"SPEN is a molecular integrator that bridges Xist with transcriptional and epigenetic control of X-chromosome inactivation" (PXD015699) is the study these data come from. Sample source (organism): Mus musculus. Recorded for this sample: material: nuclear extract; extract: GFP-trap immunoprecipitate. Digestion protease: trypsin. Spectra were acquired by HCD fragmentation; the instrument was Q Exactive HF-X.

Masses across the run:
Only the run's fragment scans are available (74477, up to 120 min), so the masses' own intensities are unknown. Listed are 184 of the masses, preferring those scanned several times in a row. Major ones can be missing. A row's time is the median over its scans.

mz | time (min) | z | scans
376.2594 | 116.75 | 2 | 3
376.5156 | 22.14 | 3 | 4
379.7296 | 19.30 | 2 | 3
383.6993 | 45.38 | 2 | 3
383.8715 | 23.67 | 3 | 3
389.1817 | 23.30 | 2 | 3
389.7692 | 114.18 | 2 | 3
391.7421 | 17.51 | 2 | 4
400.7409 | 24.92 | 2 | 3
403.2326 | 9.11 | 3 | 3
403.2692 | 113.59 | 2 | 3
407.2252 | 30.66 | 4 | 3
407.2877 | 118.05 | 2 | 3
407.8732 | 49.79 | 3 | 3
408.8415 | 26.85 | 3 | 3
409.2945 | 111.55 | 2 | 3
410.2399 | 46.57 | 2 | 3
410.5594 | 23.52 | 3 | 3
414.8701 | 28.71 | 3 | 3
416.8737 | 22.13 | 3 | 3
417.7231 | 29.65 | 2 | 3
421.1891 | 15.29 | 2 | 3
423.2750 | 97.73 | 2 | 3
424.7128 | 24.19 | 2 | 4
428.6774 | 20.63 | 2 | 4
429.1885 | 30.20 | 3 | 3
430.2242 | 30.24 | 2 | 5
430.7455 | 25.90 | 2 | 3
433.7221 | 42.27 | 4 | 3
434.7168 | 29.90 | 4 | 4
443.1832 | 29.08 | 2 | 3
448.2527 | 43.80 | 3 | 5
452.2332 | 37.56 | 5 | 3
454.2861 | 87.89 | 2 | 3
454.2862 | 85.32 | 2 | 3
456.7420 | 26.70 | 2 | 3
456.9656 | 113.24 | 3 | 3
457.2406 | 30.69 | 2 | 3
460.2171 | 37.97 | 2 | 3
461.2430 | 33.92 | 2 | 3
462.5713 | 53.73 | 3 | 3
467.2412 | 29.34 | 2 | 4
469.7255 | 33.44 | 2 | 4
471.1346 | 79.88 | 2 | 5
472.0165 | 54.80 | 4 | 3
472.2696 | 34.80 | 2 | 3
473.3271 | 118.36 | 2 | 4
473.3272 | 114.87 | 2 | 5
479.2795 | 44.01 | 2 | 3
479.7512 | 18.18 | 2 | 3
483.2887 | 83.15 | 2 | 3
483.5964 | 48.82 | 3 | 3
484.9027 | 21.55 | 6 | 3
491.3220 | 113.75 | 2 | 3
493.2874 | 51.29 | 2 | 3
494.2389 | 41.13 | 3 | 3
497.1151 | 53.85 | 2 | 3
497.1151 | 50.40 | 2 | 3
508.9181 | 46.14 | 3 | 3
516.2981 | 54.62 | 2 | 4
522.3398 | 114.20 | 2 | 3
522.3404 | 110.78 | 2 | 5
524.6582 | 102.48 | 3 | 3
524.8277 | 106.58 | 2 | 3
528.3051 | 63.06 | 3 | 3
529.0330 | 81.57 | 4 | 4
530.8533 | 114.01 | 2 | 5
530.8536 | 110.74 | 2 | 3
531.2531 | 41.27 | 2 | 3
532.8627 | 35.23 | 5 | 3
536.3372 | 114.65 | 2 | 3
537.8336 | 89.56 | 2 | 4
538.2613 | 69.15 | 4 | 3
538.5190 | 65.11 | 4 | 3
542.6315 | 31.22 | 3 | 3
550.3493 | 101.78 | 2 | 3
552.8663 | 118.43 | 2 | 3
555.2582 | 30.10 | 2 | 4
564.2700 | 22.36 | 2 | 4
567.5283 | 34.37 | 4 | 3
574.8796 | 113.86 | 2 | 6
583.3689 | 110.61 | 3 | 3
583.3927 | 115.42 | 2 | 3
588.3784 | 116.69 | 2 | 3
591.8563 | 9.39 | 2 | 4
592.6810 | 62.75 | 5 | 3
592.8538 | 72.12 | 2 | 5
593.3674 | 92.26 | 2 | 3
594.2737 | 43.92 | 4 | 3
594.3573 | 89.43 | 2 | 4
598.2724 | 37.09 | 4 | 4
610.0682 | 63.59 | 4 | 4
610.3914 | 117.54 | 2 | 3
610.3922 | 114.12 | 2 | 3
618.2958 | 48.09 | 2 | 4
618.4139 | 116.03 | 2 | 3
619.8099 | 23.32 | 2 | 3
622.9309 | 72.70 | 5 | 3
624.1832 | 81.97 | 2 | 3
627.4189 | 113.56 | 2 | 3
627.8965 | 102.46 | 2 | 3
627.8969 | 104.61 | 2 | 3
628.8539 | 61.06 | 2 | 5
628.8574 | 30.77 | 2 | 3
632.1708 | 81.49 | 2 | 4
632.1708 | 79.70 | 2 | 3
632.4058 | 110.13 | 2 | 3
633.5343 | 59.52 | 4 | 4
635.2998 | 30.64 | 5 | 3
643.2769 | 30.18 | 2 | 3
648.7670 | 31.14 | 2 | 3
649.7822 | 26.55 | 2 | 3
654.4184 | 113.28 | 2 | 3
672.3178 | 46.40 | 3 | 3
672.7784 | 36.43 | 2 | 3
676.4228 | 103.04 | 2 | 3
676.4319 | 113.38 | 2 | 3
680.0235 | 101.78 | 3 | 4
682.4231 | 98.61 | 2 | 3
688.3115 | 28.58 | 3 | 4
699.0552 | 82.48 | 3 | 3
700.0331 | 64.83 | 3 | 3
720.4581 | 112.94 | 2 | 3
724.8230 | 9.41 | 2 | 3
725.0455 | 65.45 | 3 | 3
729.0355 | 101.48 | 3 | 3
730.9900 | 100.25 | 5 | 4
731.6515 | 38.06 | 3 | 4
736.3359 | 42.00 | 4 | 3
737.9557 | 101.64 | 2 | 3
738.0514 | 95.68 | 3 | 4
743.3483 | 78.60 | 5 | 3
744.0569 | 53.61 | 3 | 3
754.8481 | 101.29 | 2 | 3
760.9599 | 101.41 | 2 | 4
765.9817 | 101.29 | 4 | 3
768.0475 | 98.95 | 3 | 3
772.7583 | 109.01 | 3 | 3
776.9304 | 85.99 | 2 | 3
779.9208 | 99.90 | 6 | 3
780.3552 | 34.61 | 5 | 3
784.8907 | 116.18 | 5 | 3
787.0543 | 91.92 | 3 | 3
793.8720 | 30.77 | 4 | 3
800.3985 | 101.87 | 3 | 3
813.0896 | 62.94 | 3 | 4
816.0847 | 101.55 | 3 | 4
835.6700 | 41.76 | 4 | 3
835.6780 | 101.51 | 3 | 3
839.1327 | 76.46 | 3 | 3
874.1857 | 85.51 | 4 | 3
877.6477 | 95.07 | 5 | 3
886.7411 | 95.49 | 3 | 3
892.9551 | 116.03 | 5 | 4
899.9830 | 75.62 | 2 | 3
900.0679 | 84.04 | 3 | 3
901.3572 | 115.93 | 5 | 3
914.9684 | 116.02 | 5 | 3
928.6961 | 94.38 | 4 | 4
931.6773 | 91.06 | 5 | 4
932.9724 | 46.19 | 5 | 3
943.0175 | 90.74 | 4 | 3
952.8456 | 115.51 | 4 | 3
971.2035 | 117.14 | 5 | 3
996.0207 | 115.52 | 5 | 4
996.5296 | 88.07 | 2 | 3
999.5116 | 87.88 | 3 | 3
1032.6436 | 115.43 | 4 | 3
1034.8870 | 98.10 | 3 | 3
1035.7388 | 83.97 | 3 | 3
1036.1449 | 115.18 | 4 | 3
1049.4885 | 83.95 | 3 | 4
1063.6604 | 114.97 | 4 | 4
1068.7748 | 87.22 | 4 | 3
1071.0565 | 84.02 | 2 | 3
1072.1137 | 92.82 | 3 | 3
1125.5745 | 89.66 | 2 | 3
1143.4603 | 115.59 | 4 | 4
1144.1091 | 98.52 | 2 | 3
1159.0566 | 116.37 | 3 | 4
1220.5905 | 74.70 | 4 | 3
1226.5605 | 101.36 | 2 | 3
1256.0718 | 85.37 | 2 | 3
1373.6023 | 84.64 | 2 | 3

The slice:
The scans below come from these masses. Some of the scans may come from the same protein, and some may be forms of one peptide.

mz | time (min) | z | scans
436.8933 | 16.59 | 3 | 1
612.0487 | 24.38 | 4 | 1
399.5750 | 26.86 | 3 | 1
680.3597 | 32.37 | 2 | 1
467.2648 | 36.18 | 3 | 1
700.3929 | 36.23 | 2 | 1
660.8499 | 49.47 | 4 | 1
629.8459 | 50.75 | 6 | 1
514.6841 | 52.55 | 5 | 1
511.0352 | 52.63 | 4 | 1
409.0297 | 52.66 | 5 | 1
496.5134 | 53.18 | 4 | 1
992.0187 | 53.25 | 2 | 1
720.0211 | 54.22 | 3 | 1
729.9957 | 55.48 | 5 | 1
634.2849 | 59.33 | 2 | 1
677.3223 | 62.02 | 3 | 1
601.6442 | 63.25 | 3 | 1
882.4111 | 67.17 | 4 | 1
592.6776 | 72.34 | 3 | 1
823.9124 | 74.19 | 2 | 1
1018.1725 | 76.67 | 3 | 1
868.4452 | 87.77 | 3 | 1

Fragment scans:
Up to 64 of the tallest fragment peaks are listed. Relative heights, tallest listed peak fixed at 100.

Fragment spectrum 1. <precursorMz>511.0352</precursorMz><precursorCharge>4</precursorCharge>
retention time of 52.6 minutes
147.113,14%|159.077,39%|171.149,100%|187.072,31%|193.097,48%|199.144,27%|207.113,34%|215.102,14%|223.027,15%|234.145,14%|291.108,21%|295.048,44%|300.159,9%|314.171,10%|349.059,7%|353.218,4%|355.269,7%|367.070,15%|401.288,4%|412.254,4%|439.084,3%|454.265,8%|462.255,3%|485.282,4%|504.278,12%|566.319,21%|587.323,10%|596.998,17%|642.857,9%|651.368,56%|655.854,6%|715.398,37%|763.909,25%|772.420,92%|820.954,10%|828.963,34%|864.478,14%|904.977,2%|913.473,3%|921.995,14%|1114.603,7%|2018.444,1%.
Peaks accounted for:
147.113: y1
159.077: int(DA-CO)
171.149: a2
187.072: int(DA)
199.144: b2
215.102: int(VD)
234.145: y2
314.171: b3
566.319: y9++
642.857: y11-NH3++
651.368: y11++
715.398: y12++
763.909: y13-NH3++
772.420: y13++
828.963: y14++
864.478: y15++
913.473: y16-NH3++
921.995: y16++
1114.603: y9-NH3
Leading candidate: VVDALNQGLPRIPYRDSK
Certainty: 0.99
Alternative assignments: -

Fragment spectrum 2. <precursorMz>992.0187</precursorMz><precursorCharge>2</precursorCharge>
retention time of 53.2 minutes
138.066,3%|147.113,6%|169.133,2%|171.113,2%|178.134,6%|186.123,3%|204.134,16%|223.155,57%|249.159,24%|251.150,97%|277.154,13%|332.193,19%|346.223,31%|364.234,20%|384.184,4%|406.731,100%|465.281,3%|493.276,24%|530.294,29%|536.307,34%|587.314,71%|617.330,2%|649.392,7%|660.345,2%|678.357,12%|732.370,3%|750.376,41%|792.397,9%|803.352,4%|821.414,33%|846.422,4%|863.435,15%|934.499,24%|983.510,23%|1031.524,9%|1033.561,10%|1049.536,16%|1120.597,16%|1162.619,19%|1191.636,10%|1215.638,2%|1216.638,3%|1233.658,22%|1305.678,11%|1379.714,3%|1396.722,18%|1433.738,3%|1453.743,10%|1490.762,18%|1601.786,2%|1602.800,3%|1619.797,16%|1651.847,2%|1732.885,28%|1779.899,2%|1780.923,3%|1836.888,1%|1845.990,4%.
Peaks accounted for:
147.113: y1
186.123: y2-H2O
204.134: y2
223.155: a2
251.150: b2
332.193: y4
346.223: b3-H2O
364.234: b3
384.184: int(PTGAG)
465.281: a4
493.276: b4
530.294: y6
587.314: y7
617.330: b12++
660.345: b6-H2O
678.357: b6
732.370: y8-H2O
750.376: y8
792.397: b7
821.414: y9
863.435: b8
934.499: y10
983.510: prec-NH3++
1031.524: b10-H2O
1033.561: y11
1049.536: b10
1120.597: y12
1162.619: b11
1191.636: y13
1215.638: b12-H2O
1216.638: b12-NH3
1233.658: b12
1305.678: y14
1396.722: b13
1433.738: y15
1453.743: b14
1490.762: y16
1601.786: y17-H2O
1602.800: y17-H2O M+1
1619.797: y17
1651.847: b16
1732.885: y18
1779.899: b18
Leading candidate: HLLEGQNASVLAYGPTGAGK
Certainty: 0.99
Alternative assignments: -

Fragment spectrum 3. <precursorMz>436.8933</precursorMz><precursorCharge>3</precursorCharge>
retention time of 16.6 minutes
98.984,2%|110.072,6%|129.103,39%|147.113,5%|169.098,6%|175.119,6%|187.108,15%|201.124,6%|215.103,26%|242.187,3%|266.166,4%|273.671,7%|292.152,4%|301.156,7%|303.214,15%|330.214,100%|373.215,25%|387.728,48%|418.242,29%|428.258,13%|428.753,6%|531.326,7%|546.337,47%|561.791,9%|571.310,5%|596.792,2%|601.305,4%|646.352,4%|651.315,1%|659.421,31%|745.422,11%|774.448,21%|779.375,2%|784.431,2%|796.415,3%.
Peaks accounted for:
110.072: imm(H)
169.098: b2-NH3
175.119: y1
301.156: b3
571.310: y5
784.431: y7
Leading candidate: KGDHSNVEAVPR
Certainty: 0.60
Alternative assignments: -
Further peaks fit a co-eluting peptide: VDIKDRK (2+, m/z 437.26): y1 147.113, b2 215.103, y2 303.214, y3 418.242, y4 546.337, y5 659.421, y6 774.448

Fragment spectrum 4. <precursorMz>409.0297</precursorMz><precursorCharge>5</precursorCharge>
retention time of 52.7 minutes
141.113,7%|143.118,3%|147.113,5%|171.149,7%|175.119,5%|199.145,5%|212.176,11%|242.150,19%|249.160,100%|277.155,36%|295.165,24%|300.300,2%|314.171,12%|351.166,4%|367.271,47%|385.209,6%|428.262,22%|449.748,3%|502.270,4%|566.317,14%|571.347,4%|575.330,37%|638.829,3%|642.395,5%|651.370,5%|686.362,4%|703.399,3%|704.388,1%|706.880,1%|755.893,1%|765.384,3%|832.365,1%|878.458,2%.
The same neutral mass as scan 1, at another charge and at about the same time. Recurring here: scan 1's b2, b3, y1, y9++ and y11++.
Peaks accounted for:
147.113: y1
171.149: a2
199.145: b2
314.171: b3
385.209: b4
566.317: y9++
651.370: y11++
706.880: y12-NH3++
765.384: y6
Leading candidate: VVDALNQGLPRIPYRDSK
Certainty: 0.90
Alternative assignments: -

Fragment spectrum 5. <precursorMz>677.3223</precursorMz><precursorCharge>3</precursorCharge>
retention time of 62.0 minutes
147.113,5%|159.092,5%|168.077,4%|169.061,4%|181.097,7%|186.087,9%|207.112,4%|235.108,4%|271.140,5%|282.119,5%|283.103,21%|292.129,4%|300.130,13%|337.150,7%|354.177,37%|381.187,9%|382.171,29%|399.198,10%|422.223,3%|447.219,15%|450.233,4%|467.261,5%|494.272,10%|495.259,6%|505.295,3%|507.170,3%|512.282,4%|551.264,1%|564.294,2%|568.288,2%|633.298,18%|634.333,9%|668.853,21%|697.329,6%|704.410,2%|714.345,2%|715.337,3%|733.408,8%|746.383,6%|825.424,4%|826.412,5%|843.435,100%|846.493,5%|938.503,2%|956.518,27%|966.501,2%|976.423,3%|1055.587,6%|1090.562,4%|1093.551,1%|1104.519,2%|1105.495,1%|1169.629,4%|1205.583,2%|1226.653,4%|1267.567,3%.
Peaks accounted for:
147.113: y1
292.129: b2
697.329: y6-NH3
714.345: y6
746.383: b6-NH3
1267.567: y10
Leading candidate: YQETLKYQFDAFYGEK
Certainty: 0.90
Alternative assignments: -
Further peaks fit a co-eluting peptide: QGNVLPLWGNEK (2+, m/z 677.86): b2 186.087, b3 300.130, b4 399.198, y4 447.219, b5 512.282, y5 633.298, y7 843.435, y8 956.518, y9 1055.587, y10 1169.629, y11 1226.653

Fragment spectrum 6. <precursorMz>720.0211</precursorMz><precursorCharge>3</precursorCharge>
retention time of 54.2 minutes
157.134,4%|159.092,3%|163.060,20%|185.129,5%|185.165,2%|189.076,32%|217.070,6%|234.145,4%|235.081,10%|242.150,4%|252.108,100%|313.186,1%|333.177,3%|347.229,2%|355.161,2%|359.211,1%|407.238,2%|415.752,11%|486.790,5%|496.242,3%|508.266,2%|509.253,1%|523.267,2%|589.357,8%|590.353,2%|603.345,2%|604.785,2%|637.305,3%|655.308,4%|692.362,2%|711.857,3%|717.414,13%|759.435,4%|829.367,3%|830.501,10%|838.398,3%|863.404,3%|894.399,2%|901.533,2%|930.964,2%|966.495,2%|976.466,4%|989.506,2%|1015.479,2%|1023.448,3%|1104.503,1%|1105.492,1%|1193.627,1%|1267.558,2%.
Peaks accounted for:
333.177: y3
496.242: y4
829.367: y7
1015.479: y16++
1104.503: y9
1267.558: y10
Leading candidate: KYQETLKYQFDAFYGEK
Certainty: 0.90
Alternative assignments: -

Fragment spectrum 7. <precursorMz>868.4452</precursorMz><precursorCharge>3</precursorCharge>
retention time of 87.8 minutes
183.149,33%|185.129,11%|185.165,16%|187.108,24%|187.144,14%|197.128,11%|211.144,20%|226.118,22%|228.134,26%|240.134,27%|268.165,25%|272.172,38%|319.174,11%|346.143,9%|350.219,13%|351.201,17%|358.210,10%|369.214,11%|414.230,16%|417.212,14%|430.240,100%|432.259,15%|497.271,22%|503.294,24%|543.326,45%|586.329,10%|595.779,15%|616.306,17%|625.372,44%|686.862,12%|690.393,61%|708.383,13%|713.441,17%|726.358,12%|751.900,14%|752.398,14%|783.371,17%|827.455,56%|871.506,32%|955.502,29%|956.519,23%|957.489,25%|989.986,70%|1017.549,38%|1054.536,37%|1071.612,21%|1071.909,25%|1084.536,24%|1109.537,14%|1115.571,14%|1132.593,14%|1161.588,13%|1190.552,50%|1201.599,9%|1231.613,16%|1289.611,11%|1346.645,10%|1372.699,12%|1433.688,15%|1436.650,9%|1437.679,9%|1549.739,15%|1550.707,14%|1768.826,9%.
Peaks accounted for:
183.149: int(PI-CO)
211.144: int(PI)
268.165: b3
351.201: b4-H2O
358.210: int(TQK)
369.214: b4
414.230: y7++
430.240: y4
497.271: b5
503.294: b10-H2O++
543.326: y5
616.306: y10++
625.372: b6
686.862: b13++
690.393: y6
827.455: y7
955.502: y8
957.489: b17++
989.986: y17++
1084.536: y9
1109.537: y19-NH3++
1231.613: y10
1346.645: y11
1372.699: b13
1433.688: y12
1768.826: y15
Leading candidate: PGLTQKPITSFSDFEQHFLPASR
Certainty: 0.99
Alternative assignments: -

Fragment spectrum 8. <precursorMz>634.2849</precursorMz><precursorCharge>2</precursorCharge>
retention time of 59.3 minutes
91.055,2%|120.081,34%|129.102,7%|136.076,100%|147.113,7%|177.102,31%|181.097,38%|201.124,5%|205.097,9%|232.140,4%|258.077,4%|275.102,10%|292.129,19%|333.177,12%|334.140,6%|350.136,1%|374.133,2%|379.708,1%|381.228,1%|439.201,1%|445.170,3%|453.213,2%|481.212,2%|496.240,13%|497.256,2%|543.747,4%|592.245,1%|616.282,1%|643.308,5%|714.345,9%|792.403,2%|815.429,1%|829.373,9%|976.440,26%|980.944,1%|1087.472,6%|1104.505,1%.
Compared with scan 5, this peptide measures about 762.39 Da lighter. Recurring here: that scan's b2, y1 and y6.
Peaks accounted for:
120.081: imm(F)
129.102: y1-H2O
136.076: imm(Y)
147.113: y1
275.102: b2-NH3
292.129: b2
333.177: y3
334.140: int(FDA)
350.136: int(YGE)
439.201: b3
481.212: int(FDAF)
496.240: y4
543.747: y9-H2O++
643.308: y5
714.345: y6
829.373: y7
976.440: y8
1087.472: y9-NH3
1104.505: y9
Leading candidate: YQFDAFYGEK
Certainty: 0.99
Alternative assignments: -

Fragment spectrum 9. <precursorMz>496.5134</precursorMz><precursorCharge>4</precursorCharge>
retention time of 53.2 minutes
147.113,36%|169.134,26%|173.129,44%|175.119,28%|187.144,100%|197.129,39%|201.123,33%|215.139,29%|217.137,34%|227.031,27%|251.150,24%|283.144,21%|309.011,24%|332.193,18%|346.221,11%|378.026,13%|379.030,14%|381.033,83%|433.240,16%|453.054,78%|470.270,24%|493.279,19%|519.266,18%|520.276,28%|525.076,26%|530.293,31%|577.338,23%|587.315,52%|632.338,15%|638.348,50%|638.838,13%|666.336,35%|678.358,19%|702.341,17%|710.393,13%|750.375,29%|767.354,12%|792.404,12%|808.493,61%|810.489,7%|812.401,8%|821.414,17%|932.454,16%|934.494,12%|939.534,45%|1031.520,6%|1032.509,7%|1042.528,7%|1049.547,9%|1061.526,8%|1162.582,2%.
The same neutral mass as scan 2, at another charge and at about the same time. Shared peaks include scan 2's b10, y1, y4, y6, y7, y8, y9 and y10.
Peaks accounted for:
147.113: y1
251.150: b2
332.193: y4
346.221: b3-H2O
433.240: y5
493.279: b4
530.293: y6
587.315: y7
678.358: b6
750.375: y8
792.404: b7
821.414: y9
932.454: b9-H2O
934.494: y10
1031.520: b10-H2O
1032.509: b10-NH3
1049.547: b10
Leading candidate: HLLEGQNASVLAYGPTGAGK
Certainty: 0.99
Alternative assignments: -
Further peaks fit a co-eluting peptide: SRGFAFVYFENVDDAKEAKER (5+, m/z 496.45): y1 175.119, b5 519.266, y5 632.338, b6 666.336, y9 1061.526

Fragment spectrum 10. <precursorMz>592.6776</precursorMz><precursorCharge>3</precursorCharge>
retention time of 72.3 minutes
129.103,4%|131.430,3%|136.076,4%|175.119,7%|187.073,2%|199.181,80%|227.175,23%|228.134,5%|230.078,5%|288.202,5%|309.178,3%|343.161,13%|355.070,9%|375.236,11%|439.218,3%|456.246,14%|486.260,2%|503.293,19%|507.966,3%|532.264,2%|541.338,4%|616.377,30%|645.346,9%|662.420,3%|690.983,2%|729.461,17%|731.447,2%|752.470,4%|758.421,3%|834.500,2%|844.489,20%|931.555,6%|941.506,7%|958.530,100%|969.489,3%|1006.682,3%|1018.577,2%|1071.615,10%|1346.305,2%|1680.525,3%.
Peaks accounted for:
129.103: y1-H2O
532.264: b4
645.346: b5
662.420: y6
758.421: b6
834.500: y8
931.555: y9
1018.577: y10
Leading candidate: FNRNIISPTALFLAAK
Certainty: 0.90
Alternative assignments: -
Further peaks fit a co-eluting peptide: IINDLLQSLR (2+, m/z 592.85): y1 175.119, b2 227.175, y2 288.202, y3 375.236, b4 456.246, y4 503.293, y5 616.377, y6 729.461, y7 844.489, y8 958.530, y9 1071.615

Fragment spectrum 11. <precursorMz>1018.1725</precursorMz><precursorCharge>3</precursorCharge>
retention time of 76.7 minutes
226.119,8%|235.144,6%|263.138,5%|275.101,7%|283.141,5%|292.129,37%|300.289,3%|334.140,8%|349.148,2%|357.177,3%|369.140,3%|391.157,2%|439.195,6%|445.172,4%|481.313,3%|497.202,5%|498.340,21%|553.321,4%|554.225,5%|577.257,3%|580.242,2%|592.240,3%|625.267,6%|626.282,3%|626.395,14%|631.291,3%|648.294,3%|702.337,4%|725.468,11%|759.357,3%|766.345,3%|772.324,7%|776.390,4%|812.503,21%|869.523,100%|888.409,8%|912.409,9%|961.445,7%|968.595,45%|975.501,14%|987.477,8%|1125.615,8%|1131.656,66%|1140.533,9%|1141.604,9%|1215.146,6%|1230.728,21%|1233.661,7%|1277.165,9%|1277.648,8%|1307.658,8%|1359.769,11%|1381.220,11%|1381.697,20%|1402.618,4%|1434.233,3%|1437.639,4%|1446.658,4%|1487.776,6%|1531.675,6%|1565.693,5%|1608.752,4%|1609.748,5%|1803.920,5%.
Peaks accounted for:
226.119: int(QP)
235.144: int(VY-CO)
263.138: int(VY)
275.101: b2-NH3
292.129: b2
334.140: int(FDA)
357.177: int(QEV)
439.195: b3
481.313: y4-NH3
497.202: int(DAFY)
498.340: y4
554.225: b4
625.267: b5
626.395: y5
725.468: y6
772.324: b6
812.503: y7
869.523: y8
961.445: b16++
968.595: y9
1131.656: y10
1230.728: y11
1307.658: y23++
1359.769: y12
1381.220: y24++
1437.639: b12
1565.693: b13
Leading candidate: YQFDAFYGEKSTQQEVYVGSVQPILR
Certainty: 0.99
Alternative assignments: -

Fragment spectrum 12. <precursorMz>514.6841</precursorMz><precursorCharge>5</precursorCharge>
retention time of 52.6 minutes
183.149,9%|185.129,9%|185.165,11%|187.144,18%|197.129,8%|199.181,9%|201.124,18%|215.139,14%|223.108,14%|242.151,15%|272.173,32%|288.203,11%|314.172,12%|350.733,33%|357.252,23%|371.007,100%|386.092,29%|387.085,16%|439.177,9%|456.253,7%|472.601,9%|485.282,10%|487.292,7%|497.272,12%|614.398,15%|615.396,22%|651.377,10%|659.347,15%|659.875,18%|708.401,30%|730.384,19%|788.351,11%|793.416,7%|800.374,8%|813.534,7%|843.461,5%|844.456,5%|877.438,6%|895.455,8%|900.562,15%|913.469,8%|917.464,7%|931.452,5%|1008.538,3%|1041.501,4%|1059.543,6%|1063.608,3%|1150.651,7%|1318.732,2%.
Peaks accounted for:
357.252: y3
472.601: y14+++
659.875: y13++
708.401: y14++
800.374: b7
813.534: y8
895.455: b8-H2O
900.562: y9
913.469: b8
1008.538: b9-H2O
1063.608: y10
1150.651: y11
1318.732: y13
Leading candidate: EKENTPTILQPPASYSGTVAKPLK
Certainty: 0.90
Alternative assignments: -

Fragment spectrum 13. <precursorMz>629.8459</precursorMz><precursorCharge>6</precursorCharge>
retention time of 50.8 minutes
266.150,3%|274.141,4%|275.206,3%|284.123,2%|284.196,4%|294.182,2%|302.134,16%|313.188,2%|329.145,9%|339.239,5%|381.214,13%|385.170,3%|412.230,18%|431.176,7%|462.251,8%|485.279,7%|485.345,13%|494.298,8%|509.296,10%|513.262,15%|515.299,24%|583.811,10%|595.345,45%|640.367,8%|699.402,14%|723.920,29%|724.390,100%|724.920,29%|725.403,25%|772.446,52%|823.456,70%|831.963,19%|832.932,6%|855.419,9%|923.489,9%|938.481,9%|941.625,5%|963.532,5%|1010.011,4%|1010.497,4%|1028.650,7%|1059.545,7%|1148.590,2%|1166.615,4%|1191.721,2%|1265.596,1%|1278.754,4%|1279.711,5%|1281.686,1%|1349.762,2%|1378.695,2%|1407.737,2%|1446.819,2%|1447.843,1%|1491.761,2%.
Peaks accounted for:
266.150: int(PPA)
275.206: y2
284.123: int(APD)
284.196: b3
313.188: int(LAQ)
329.145: int(AQE)
339.239: int(KPL)
485.345: y4
515.299: y15+++
699.402: y20+++
723.920: y14++
772.446: y15++
941.625: y9
1028.650: y10
1059.545: b10-H2O
1191.721: y11
1278.754: y12
1349.762: y13
1446.819: y14
Leading candidate: VLAQEAPDPREKENTPTILQPPASYSGTVAKPLKK
Certainty: 0.90
Alternative assignments: -

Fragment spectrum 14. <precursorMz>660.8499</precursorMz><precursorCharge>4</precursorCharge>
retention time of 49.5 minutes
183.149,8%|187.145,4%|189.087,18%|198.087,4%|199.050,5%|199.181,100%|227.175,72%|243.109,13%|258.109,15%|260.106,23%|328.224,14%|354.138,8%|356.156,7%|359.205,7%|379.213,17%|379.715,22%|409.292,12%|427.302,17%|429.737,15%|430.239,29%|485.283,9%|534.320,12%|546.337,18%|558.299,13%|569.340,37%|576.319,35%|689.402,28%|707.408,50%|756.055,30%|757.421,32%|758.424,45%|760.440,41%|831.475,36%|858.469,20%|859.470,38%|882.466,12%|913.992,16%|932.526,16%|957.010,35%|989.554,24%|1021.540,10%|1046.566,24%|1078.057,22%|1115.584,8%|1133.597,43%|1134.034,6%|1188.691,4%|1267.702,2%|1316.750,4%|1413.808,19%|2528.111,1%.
Peaks accounted for:
199.181: a2
227.175: b2
707.408: y14++
957.010: y19++
1078.057: y21++
1188.691: y11
1316.750: y13
1413.808: y14
Leading candidate: LLMQNQSSTSHPGASISLSRPSLTK
Certainty: 0.90
Alternative assignments: -

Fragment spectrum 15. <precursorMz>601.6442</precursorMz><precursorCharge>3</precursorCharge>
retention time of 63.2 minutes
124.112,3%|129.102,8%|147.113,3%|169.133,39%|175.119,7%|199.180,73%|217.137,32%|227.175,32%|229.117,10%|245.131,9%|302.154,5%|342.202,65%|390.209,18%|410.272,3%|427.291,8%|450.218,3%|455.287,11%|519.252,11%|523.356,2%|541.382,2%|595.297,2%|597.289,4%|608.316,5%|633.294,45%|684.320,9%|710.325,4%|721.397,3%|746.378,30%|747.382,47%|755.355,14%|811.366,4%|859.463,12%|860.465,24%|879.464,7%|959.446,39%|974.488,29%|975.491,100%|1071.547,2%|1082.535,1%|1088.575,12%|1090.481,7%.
Peaks accounted for:
175.119: y1
450.218: b3-NH3
595.297: b4
608.316: y5
710.325: b5
721.397: y6
811.366: b6
879.464: y8
1082.535: b9
Leading candidate: RFYQDTISALNFTAR
Certainty: 0.90
Alternative assignments: -
Further peaks fit a co-eluting peptide: LLDLLNEGSAR (2+, m/z 600.83): b2 227.175, b3 342.202, y4 390.209, b4 455.287, y5 519.252, y6 633.294, y7 746.378, y8 859.463, y9 974.488

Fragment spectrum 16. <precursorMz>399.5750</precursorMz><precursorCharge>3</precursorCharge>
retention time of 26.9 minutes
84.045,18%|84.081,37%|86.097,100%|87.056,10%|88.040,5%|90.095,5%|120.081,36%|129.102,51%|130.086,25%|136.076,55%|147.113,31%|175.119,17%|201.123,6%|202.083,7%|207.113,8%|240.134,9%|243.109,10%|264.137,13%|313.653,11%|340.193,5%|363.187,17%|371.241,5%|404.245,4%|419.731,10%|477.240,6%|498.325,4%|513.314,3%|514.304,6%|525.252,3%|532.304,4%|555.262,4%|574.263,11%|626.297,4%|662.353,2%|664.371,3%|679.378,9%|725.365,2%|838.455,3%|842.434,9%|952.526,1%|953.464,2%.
Peaks accounted for:
84.081: imm(K-NH3)
86.097: imm(L/I)
129.102: y1-H2O
130.086: y1-NH3
147.113: y1
313.653: b6++
363.187: b7++
419.731: b8++
555.262: b5
626.297: b6
725.365: b7
838.455: b8
Leading candidate: SSRSHAVLLVK
Certainty: 0.99
Alternative assignments: -

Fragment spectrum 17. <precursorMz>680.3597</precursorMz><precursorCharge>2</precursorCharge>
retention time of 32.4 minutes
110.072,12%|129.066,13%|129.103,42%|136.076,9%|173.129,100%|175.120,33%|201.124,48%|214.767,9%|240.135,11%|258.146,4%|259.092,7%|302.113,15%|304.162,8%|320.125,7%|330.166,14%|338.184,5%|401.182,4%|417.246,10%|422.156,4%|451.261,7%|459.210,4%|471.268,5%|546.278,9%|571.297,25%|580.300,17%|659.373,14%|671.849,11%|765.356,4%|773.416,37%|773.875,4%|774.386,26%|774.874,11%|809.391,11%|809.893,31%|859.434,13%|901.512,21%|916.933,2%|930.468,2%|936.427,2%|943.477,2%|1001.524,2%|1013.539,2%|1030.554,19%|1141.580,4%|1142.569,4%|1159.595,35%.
Peaks accounted for:
173.129: a2
175.120: y1
201.124: b2
240.135: int(EK-H2O)
258.146: int(EK)
259.092: int(EE)
304.162: y2
330.166: b3
417.246: y3
451.261: y7++
459.210: b4
571.297: y9-H2O++
580.300: y9++
659.373: y5
671.849: prec-NH3++
773.416: y6
901.512: y7
943.477: b8
1030.554: y8
1141.580: y9-H2O
1142.569: y9-NH3
1159.595: y9
Leading candidate: TVEEKNLEIER
Certainty: 0.99
Alternative assignments: -

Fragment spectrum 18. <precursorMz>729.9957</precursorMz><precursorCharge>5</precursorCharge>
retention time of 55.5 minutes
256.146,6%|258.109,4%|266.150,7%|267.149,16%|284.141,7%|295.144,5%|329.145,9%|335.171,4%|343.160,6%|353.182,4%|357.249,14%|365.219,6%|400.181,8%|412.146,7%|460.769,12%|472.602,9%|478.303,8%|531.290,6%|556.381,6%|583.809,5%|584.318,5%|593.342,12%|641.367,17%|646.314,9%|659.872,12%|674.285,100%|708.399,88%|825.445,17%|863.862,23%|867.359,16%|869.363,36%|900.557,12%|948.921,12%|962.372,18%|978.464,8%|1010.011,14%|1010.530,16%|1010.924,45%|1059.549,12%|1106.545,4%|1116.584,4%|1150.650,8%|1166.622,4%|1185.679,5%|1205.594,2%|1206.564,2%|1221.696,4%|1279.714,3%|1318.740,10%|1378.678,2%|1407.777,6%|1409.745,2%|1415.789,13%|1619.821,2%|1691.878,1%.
Against scan 13, this peptide measures about 128.09 Da lighter. Moved by the same mass: scan 13's y4 to 357.249 (y3 here), y10 to 900.557 (y9 here), y12 to 1150.650 (y11 here), y13 to 1221.696 (y12 here), y14 to 1318.740 (y13 here).
Peaks accounted for:
266.150: int(PPA)
329.145: int(AQE)
353.182: int(PPAS)
357.249: y3
400.181: int(AQEA)
472.602: y14+++
556.381: y5
659.872: y13++
708.399: y14++
900.557: y9
1059.549: b10-H2O
1150.650: y11
1221.696: y12
1318.740: y13
1415.789: y14
Leading candidate: VLAQEAPDPREKENTPTILQPPASYSGTVAKPLK
Certainty: 0.60
Alternative assignments: -

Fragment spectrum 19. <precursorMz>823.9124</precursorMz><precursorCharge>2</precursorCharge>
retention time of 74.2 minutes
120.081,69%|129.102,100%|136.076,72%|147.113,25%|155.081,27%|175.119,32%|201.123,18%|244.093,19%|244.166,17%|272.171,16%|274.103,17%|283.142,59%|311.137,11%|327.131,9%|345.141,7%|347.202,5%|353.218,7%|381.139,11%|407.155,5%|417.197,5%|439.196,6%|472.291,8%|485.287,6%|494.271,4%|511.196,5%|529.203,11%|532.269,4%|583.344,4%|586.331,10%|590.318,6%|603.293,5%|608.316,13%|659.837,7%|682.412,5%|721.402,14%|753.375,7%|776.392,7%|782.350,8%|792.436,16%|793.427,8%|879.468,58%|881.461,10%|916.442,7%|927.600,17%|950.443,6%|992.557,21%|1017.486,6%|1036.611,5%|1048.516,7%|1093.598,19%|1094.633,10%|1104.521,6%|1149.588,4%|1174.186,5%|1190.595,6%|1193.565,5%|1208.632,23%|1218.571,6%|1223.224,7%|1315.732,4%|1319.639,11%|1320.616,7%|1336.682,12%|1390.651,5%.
Against scan 15, the neutral mass is about 156.10 Da lighter. Shared peaks include scan 15's y1, y5, y6 and y8. Shifted by that mass: scan 15's b4 to 439.196 (b3 here).
Peaks accounted for:
120.081: imm(F)
136.076: imm(Y)
175.119: y1
201.123: int(IS)
283.142: a2
311.137: b2
327.131: int(QDT-H2O)
345.141: int(QDT)
347.202: y3
407.155: int(YQD)
417.197: int(DTIS)
439.196: b3
494.271: y4
608.316: y5
659.837: y12-H2O++
721.402: y6
792.436: y7
879.468: y8
992.557: y9
1093.598: y10
1208.632: y11
1336.682: y12
Leading candidate: FYQDTISALNFTAR
Certainty: 0.99
Alternative assignments: -
Further peaks fit a co-eluting peptide: QDPGMPGVVSLATNSTYYSTSAPK (3+, m/z 824.39): y1 147.113, b2 244.093, y2 244.166, y6 590.318, y7 753.375, b8 782.350, y8 916.442, y9 1017.486, y10 1104.521, y11 1218.571, y13 1390.651

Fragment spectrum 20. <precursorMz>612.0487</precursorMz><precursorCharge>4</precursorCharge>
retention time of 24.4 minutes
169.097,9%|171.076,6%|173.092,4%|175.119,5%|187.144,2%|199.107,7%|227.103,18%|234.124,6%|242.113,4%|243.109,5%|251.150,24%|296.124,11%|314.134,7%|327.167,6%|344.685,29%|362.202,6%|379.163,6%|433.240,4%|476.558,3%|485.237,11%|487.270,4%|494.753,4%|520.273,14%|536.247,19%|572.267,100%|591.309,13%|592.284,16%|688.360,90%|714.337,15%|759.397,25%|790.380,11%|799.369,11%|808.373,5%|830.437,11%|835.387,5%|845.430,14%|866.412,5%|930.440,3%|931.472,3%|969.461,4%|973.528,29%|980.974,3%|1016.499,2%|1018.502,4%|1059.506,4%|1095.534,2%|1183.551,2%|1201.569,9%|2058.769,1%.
Peaks accounted for:
169.097: int(AP)
173.092: y3-NH3++
199.107: int(PE-CO)
227.103: int(PE)
242.113: int(GSP)
296.124: int(SPE-H2O)
314.134: int(SPE)
327.167: int(APAS)
344.685: y7++
362.202: y3
433.240: y4
476.558: b14+++
520.273: y5
591.309: y6
592.284: b12-H2O++
688.360: y7
714.337: b14++
759.397: y8
799.369: b16-H2O++
808.373: b16++
830.437: y9
835.387: b17-NH3++
1183.551: b12-H2O
1201.569: b12
Leading candidate: KAKGPEEESTGSPESTAAPASASQK
Certainty: 0.90
Alternative assignments: -

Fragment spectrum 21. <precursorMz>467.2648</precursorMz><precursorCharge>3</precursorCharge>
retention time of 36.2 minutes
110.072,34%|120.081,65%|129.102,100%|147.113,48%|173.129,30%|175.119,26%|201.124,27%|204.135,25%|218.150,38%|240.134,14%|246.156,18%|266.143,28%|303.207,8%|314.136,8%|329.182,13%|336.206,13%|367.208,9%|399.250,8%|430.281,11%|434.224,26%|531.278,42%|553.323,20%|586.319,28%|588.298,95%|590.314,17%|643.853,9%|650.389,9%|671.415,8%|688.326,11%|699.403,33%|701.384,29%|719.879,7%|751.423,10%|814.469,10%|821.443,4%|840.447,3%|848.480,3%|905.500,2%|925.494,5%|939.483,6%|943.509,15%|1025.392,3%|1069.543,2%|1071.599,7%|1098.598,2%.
Peaks accounted for:
129.102: y1-H2O
147.113: y1
173.129: a2
201.124: b2
218.150: y2
266.143: y5++
314.136: int(PSE)
329.182: b3
434.224: y4
531.278: y5
586.319: b5
588.298: y6
643.853: y12++
699.403: b6
701.384: y7
814.469: y8
925.494: y9-H2O
943.509: y9
1071.599: y10
Leading candidate: LSQKELLGPSEAK
Certainty: 0.99
Alternative assignments: -
Further peaks fit a co-eluting peptide: RKGGPGPTLSFVGK (3+, m/z 467.60): y2 204.135, b4 399.250, b6 553.323, y6 650.389, b8 751.423

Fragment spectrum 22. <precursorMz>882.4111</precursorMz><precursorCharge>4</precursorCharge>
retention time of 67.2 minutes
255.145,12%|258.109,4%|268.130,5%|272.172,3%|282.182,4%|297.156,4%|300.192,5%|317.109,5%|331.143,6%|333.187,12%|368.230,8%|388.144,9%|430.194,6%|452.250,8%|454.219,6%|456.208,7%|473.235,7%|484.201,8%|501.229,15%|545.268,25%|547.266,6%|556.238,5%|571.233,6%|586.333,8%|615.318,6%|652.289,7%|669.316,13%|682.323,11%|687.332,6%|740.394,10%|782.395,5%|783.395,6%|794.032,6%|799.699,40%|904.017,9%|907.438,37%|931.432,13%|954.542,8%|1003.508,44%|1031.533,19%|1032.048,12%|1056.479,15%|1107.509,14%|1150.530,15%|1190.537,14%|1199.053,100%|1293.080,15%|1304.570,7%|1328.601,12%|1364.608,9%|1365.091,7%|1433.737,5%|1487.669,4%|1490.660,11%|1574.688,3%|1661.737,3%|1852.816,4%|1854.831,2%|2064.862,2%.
Peaks accounted for:
258.109: int(QE)
282.182: int(LSV-H2O)
300.192: int(LSV)
317.109: int(SDN)
331.143: int(AAGM)
333.187: y3
388.144: b4
430.194: int(SDNL)
454.219: y8++
473.235: a5
484.201: b5-NH3
501.229: b5
545.268: y5
547.266: y9++
571.233: b6-NH3
669.316: b7-H2O
682.323: y6
687.332: b7
782.395: b8-H2O
783.395: b8-NH3
799.699: y21+++
907.438: y8
931.432: y16++
1056.479: y18++
1150.530: y20++
1190.537: y21-NH3++
1199.053: y21++
1293.080: y23++
1328.601: y24++
1487.669: y12
1574.688: y13
1661.737: y14
Leading candidate: ASDNLSVLAAGMPSTSYSLSSHQEWPQHPDSAR
Certainty: 0.99
Alternative assignments: -

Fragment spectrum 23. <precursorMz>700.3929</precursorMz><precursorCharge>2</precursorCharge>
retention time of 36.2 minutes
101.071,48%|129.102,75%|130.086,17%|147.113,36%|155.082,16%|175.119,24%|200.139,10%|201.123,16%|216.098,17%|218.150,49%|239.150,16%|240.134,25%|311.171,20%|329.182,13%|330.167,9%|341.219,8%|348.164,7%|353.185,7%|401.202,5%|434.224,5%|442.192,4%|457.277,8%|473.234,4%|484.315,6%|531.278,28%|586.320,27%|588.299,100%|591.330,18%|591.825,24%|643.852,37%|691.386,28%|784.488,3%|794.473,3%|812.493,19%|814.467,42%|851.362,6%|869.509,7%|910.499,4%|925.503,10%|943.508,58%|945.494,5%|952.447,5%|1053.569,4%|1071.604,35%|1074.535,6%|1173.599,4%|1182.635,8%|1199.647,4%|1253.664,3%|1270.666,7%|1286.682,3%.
The same neutral mass as scan 21, in a different charge state and at about the same time. Shared peaks include that scan's y2, y4, y5, y6, y8, y9, y10 and y12++.
Peaks accounted for:
101.071: imm(Q)
129.102: y1-H2O
130.086: y1-NH3
147.113: y1
155.082: int(GP)
200.139: y2-H2O
201.123: b2
216.098: int(SQ)
218.150: y2
311.171: b3-H2O
329.182: b3
330.167: y3-NH3
434.224: y4
457.277: b4
473.234: int(SQKE)
484.315: int(KELL)
531.278: y5
586.320: b5
588.299: y6
591.330: y11-H2O++
591.825: b11++
643.852: y12++
691.386: prec-H2O++
784.488: a7
794.473: b7-H2O
812.493: b7
814.467: y8
869.509: b8
925.503: y9-H2O
943.508: y9
1071.604: y10
1182.635: b11
1253.664: b12
Leading candidate: LSQKELLGPSEAK
Certainty: 0.99
Alternative assignments: -

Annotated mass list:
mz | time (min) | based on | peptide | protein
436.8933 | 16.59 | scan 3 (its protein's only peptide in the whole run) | KGDHSNVEAVPR (uncertain) | Pcdhac1, if the peptide is right (rests on one peptide)
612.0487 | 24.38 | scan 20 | KAKGPEEESTGSPESTAAPASASQK | Kif22
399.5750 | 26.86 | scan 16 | SSRSHAVLLVK | Kif22
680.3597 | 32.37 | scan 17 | TVEEKNLEIER | Kif22
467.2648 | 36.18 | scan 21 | LSQKELLGPSEAK | Kif22
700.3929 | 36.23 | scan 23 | LSQKELLGPSEAK | Kif22
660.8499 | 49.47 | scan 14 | LLMQNQSSTSHPGASISLSRPSLTK | Inip
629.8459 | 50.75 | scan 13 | VLAQEAPDPREKENTPTILQPPASYSGTVAKPLKK | Kif22
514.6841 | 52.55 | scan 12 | EKENTPTILQPPASYSGTVAKPLK | Kif22
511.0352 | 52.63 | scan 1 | VVDALNQGLPRIPYRDSK | Kif22
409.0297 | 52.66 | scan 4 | VVDALNQGLPRIPYRDSK | Kif22
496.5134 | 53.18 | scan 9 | HLLEGQNASVLAYGPTGAGK | Kif22
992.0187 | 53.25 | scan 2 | HLLEGQNASVLAYGPTGAGK | Kif22
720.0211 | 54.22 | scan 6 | KYQETLKYQFDAFYGEK | Kif22
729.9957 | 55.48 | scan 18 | VLAQEAPDPREKENTPTILQPPASYSGTVAKPLK (uncertain) | Kif22, if the peptide is right
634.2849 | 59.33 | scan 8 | YQFDAFYGEK | Kif22
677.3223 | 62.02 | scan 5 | YQETLKYQFDAFYGEK | Kif22
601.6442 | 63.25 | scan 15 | RFYQDTISALNFTAR | Kif22
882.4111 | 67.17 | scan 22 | ASDNLSVLAAGMPSTSYSLSSHQEWPQHPDSAR | Ccnt2
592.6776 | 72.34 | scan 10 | FNRNIISPTALFLAAK | Ccnt2
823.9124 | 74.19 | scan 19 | FYQDTISALNFTAR | Kif22
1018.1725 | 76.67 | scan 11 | YQFDAFYGEKSTQQEVYVGSVQPILR | Kif22
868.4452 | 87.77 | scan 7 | PGLTQKPITSFSDFEQHFLPASR | Kif22

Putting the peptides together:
- Scans 1, 2, 4, 5, 6, 7, 8, 9, 11, 12, 13, 15, 16, 17, 19, 20, 21 and 23: 15 peptides of Kinesin-like protein KIF22 (Kif22, Q3V300). These scans cover residues 76-128, 203-225, 238-248, 302-319, 345-359, 383-420, 469-479 and 491-525 of its 660 residues. Scan 18 may belong here too.
- Scans 10 and 22: 2 peptides of Cyclin-T2 (Ccnt2, Q7TQK0). These scans cover residues 77-92 and 325-357 of its 723 residues.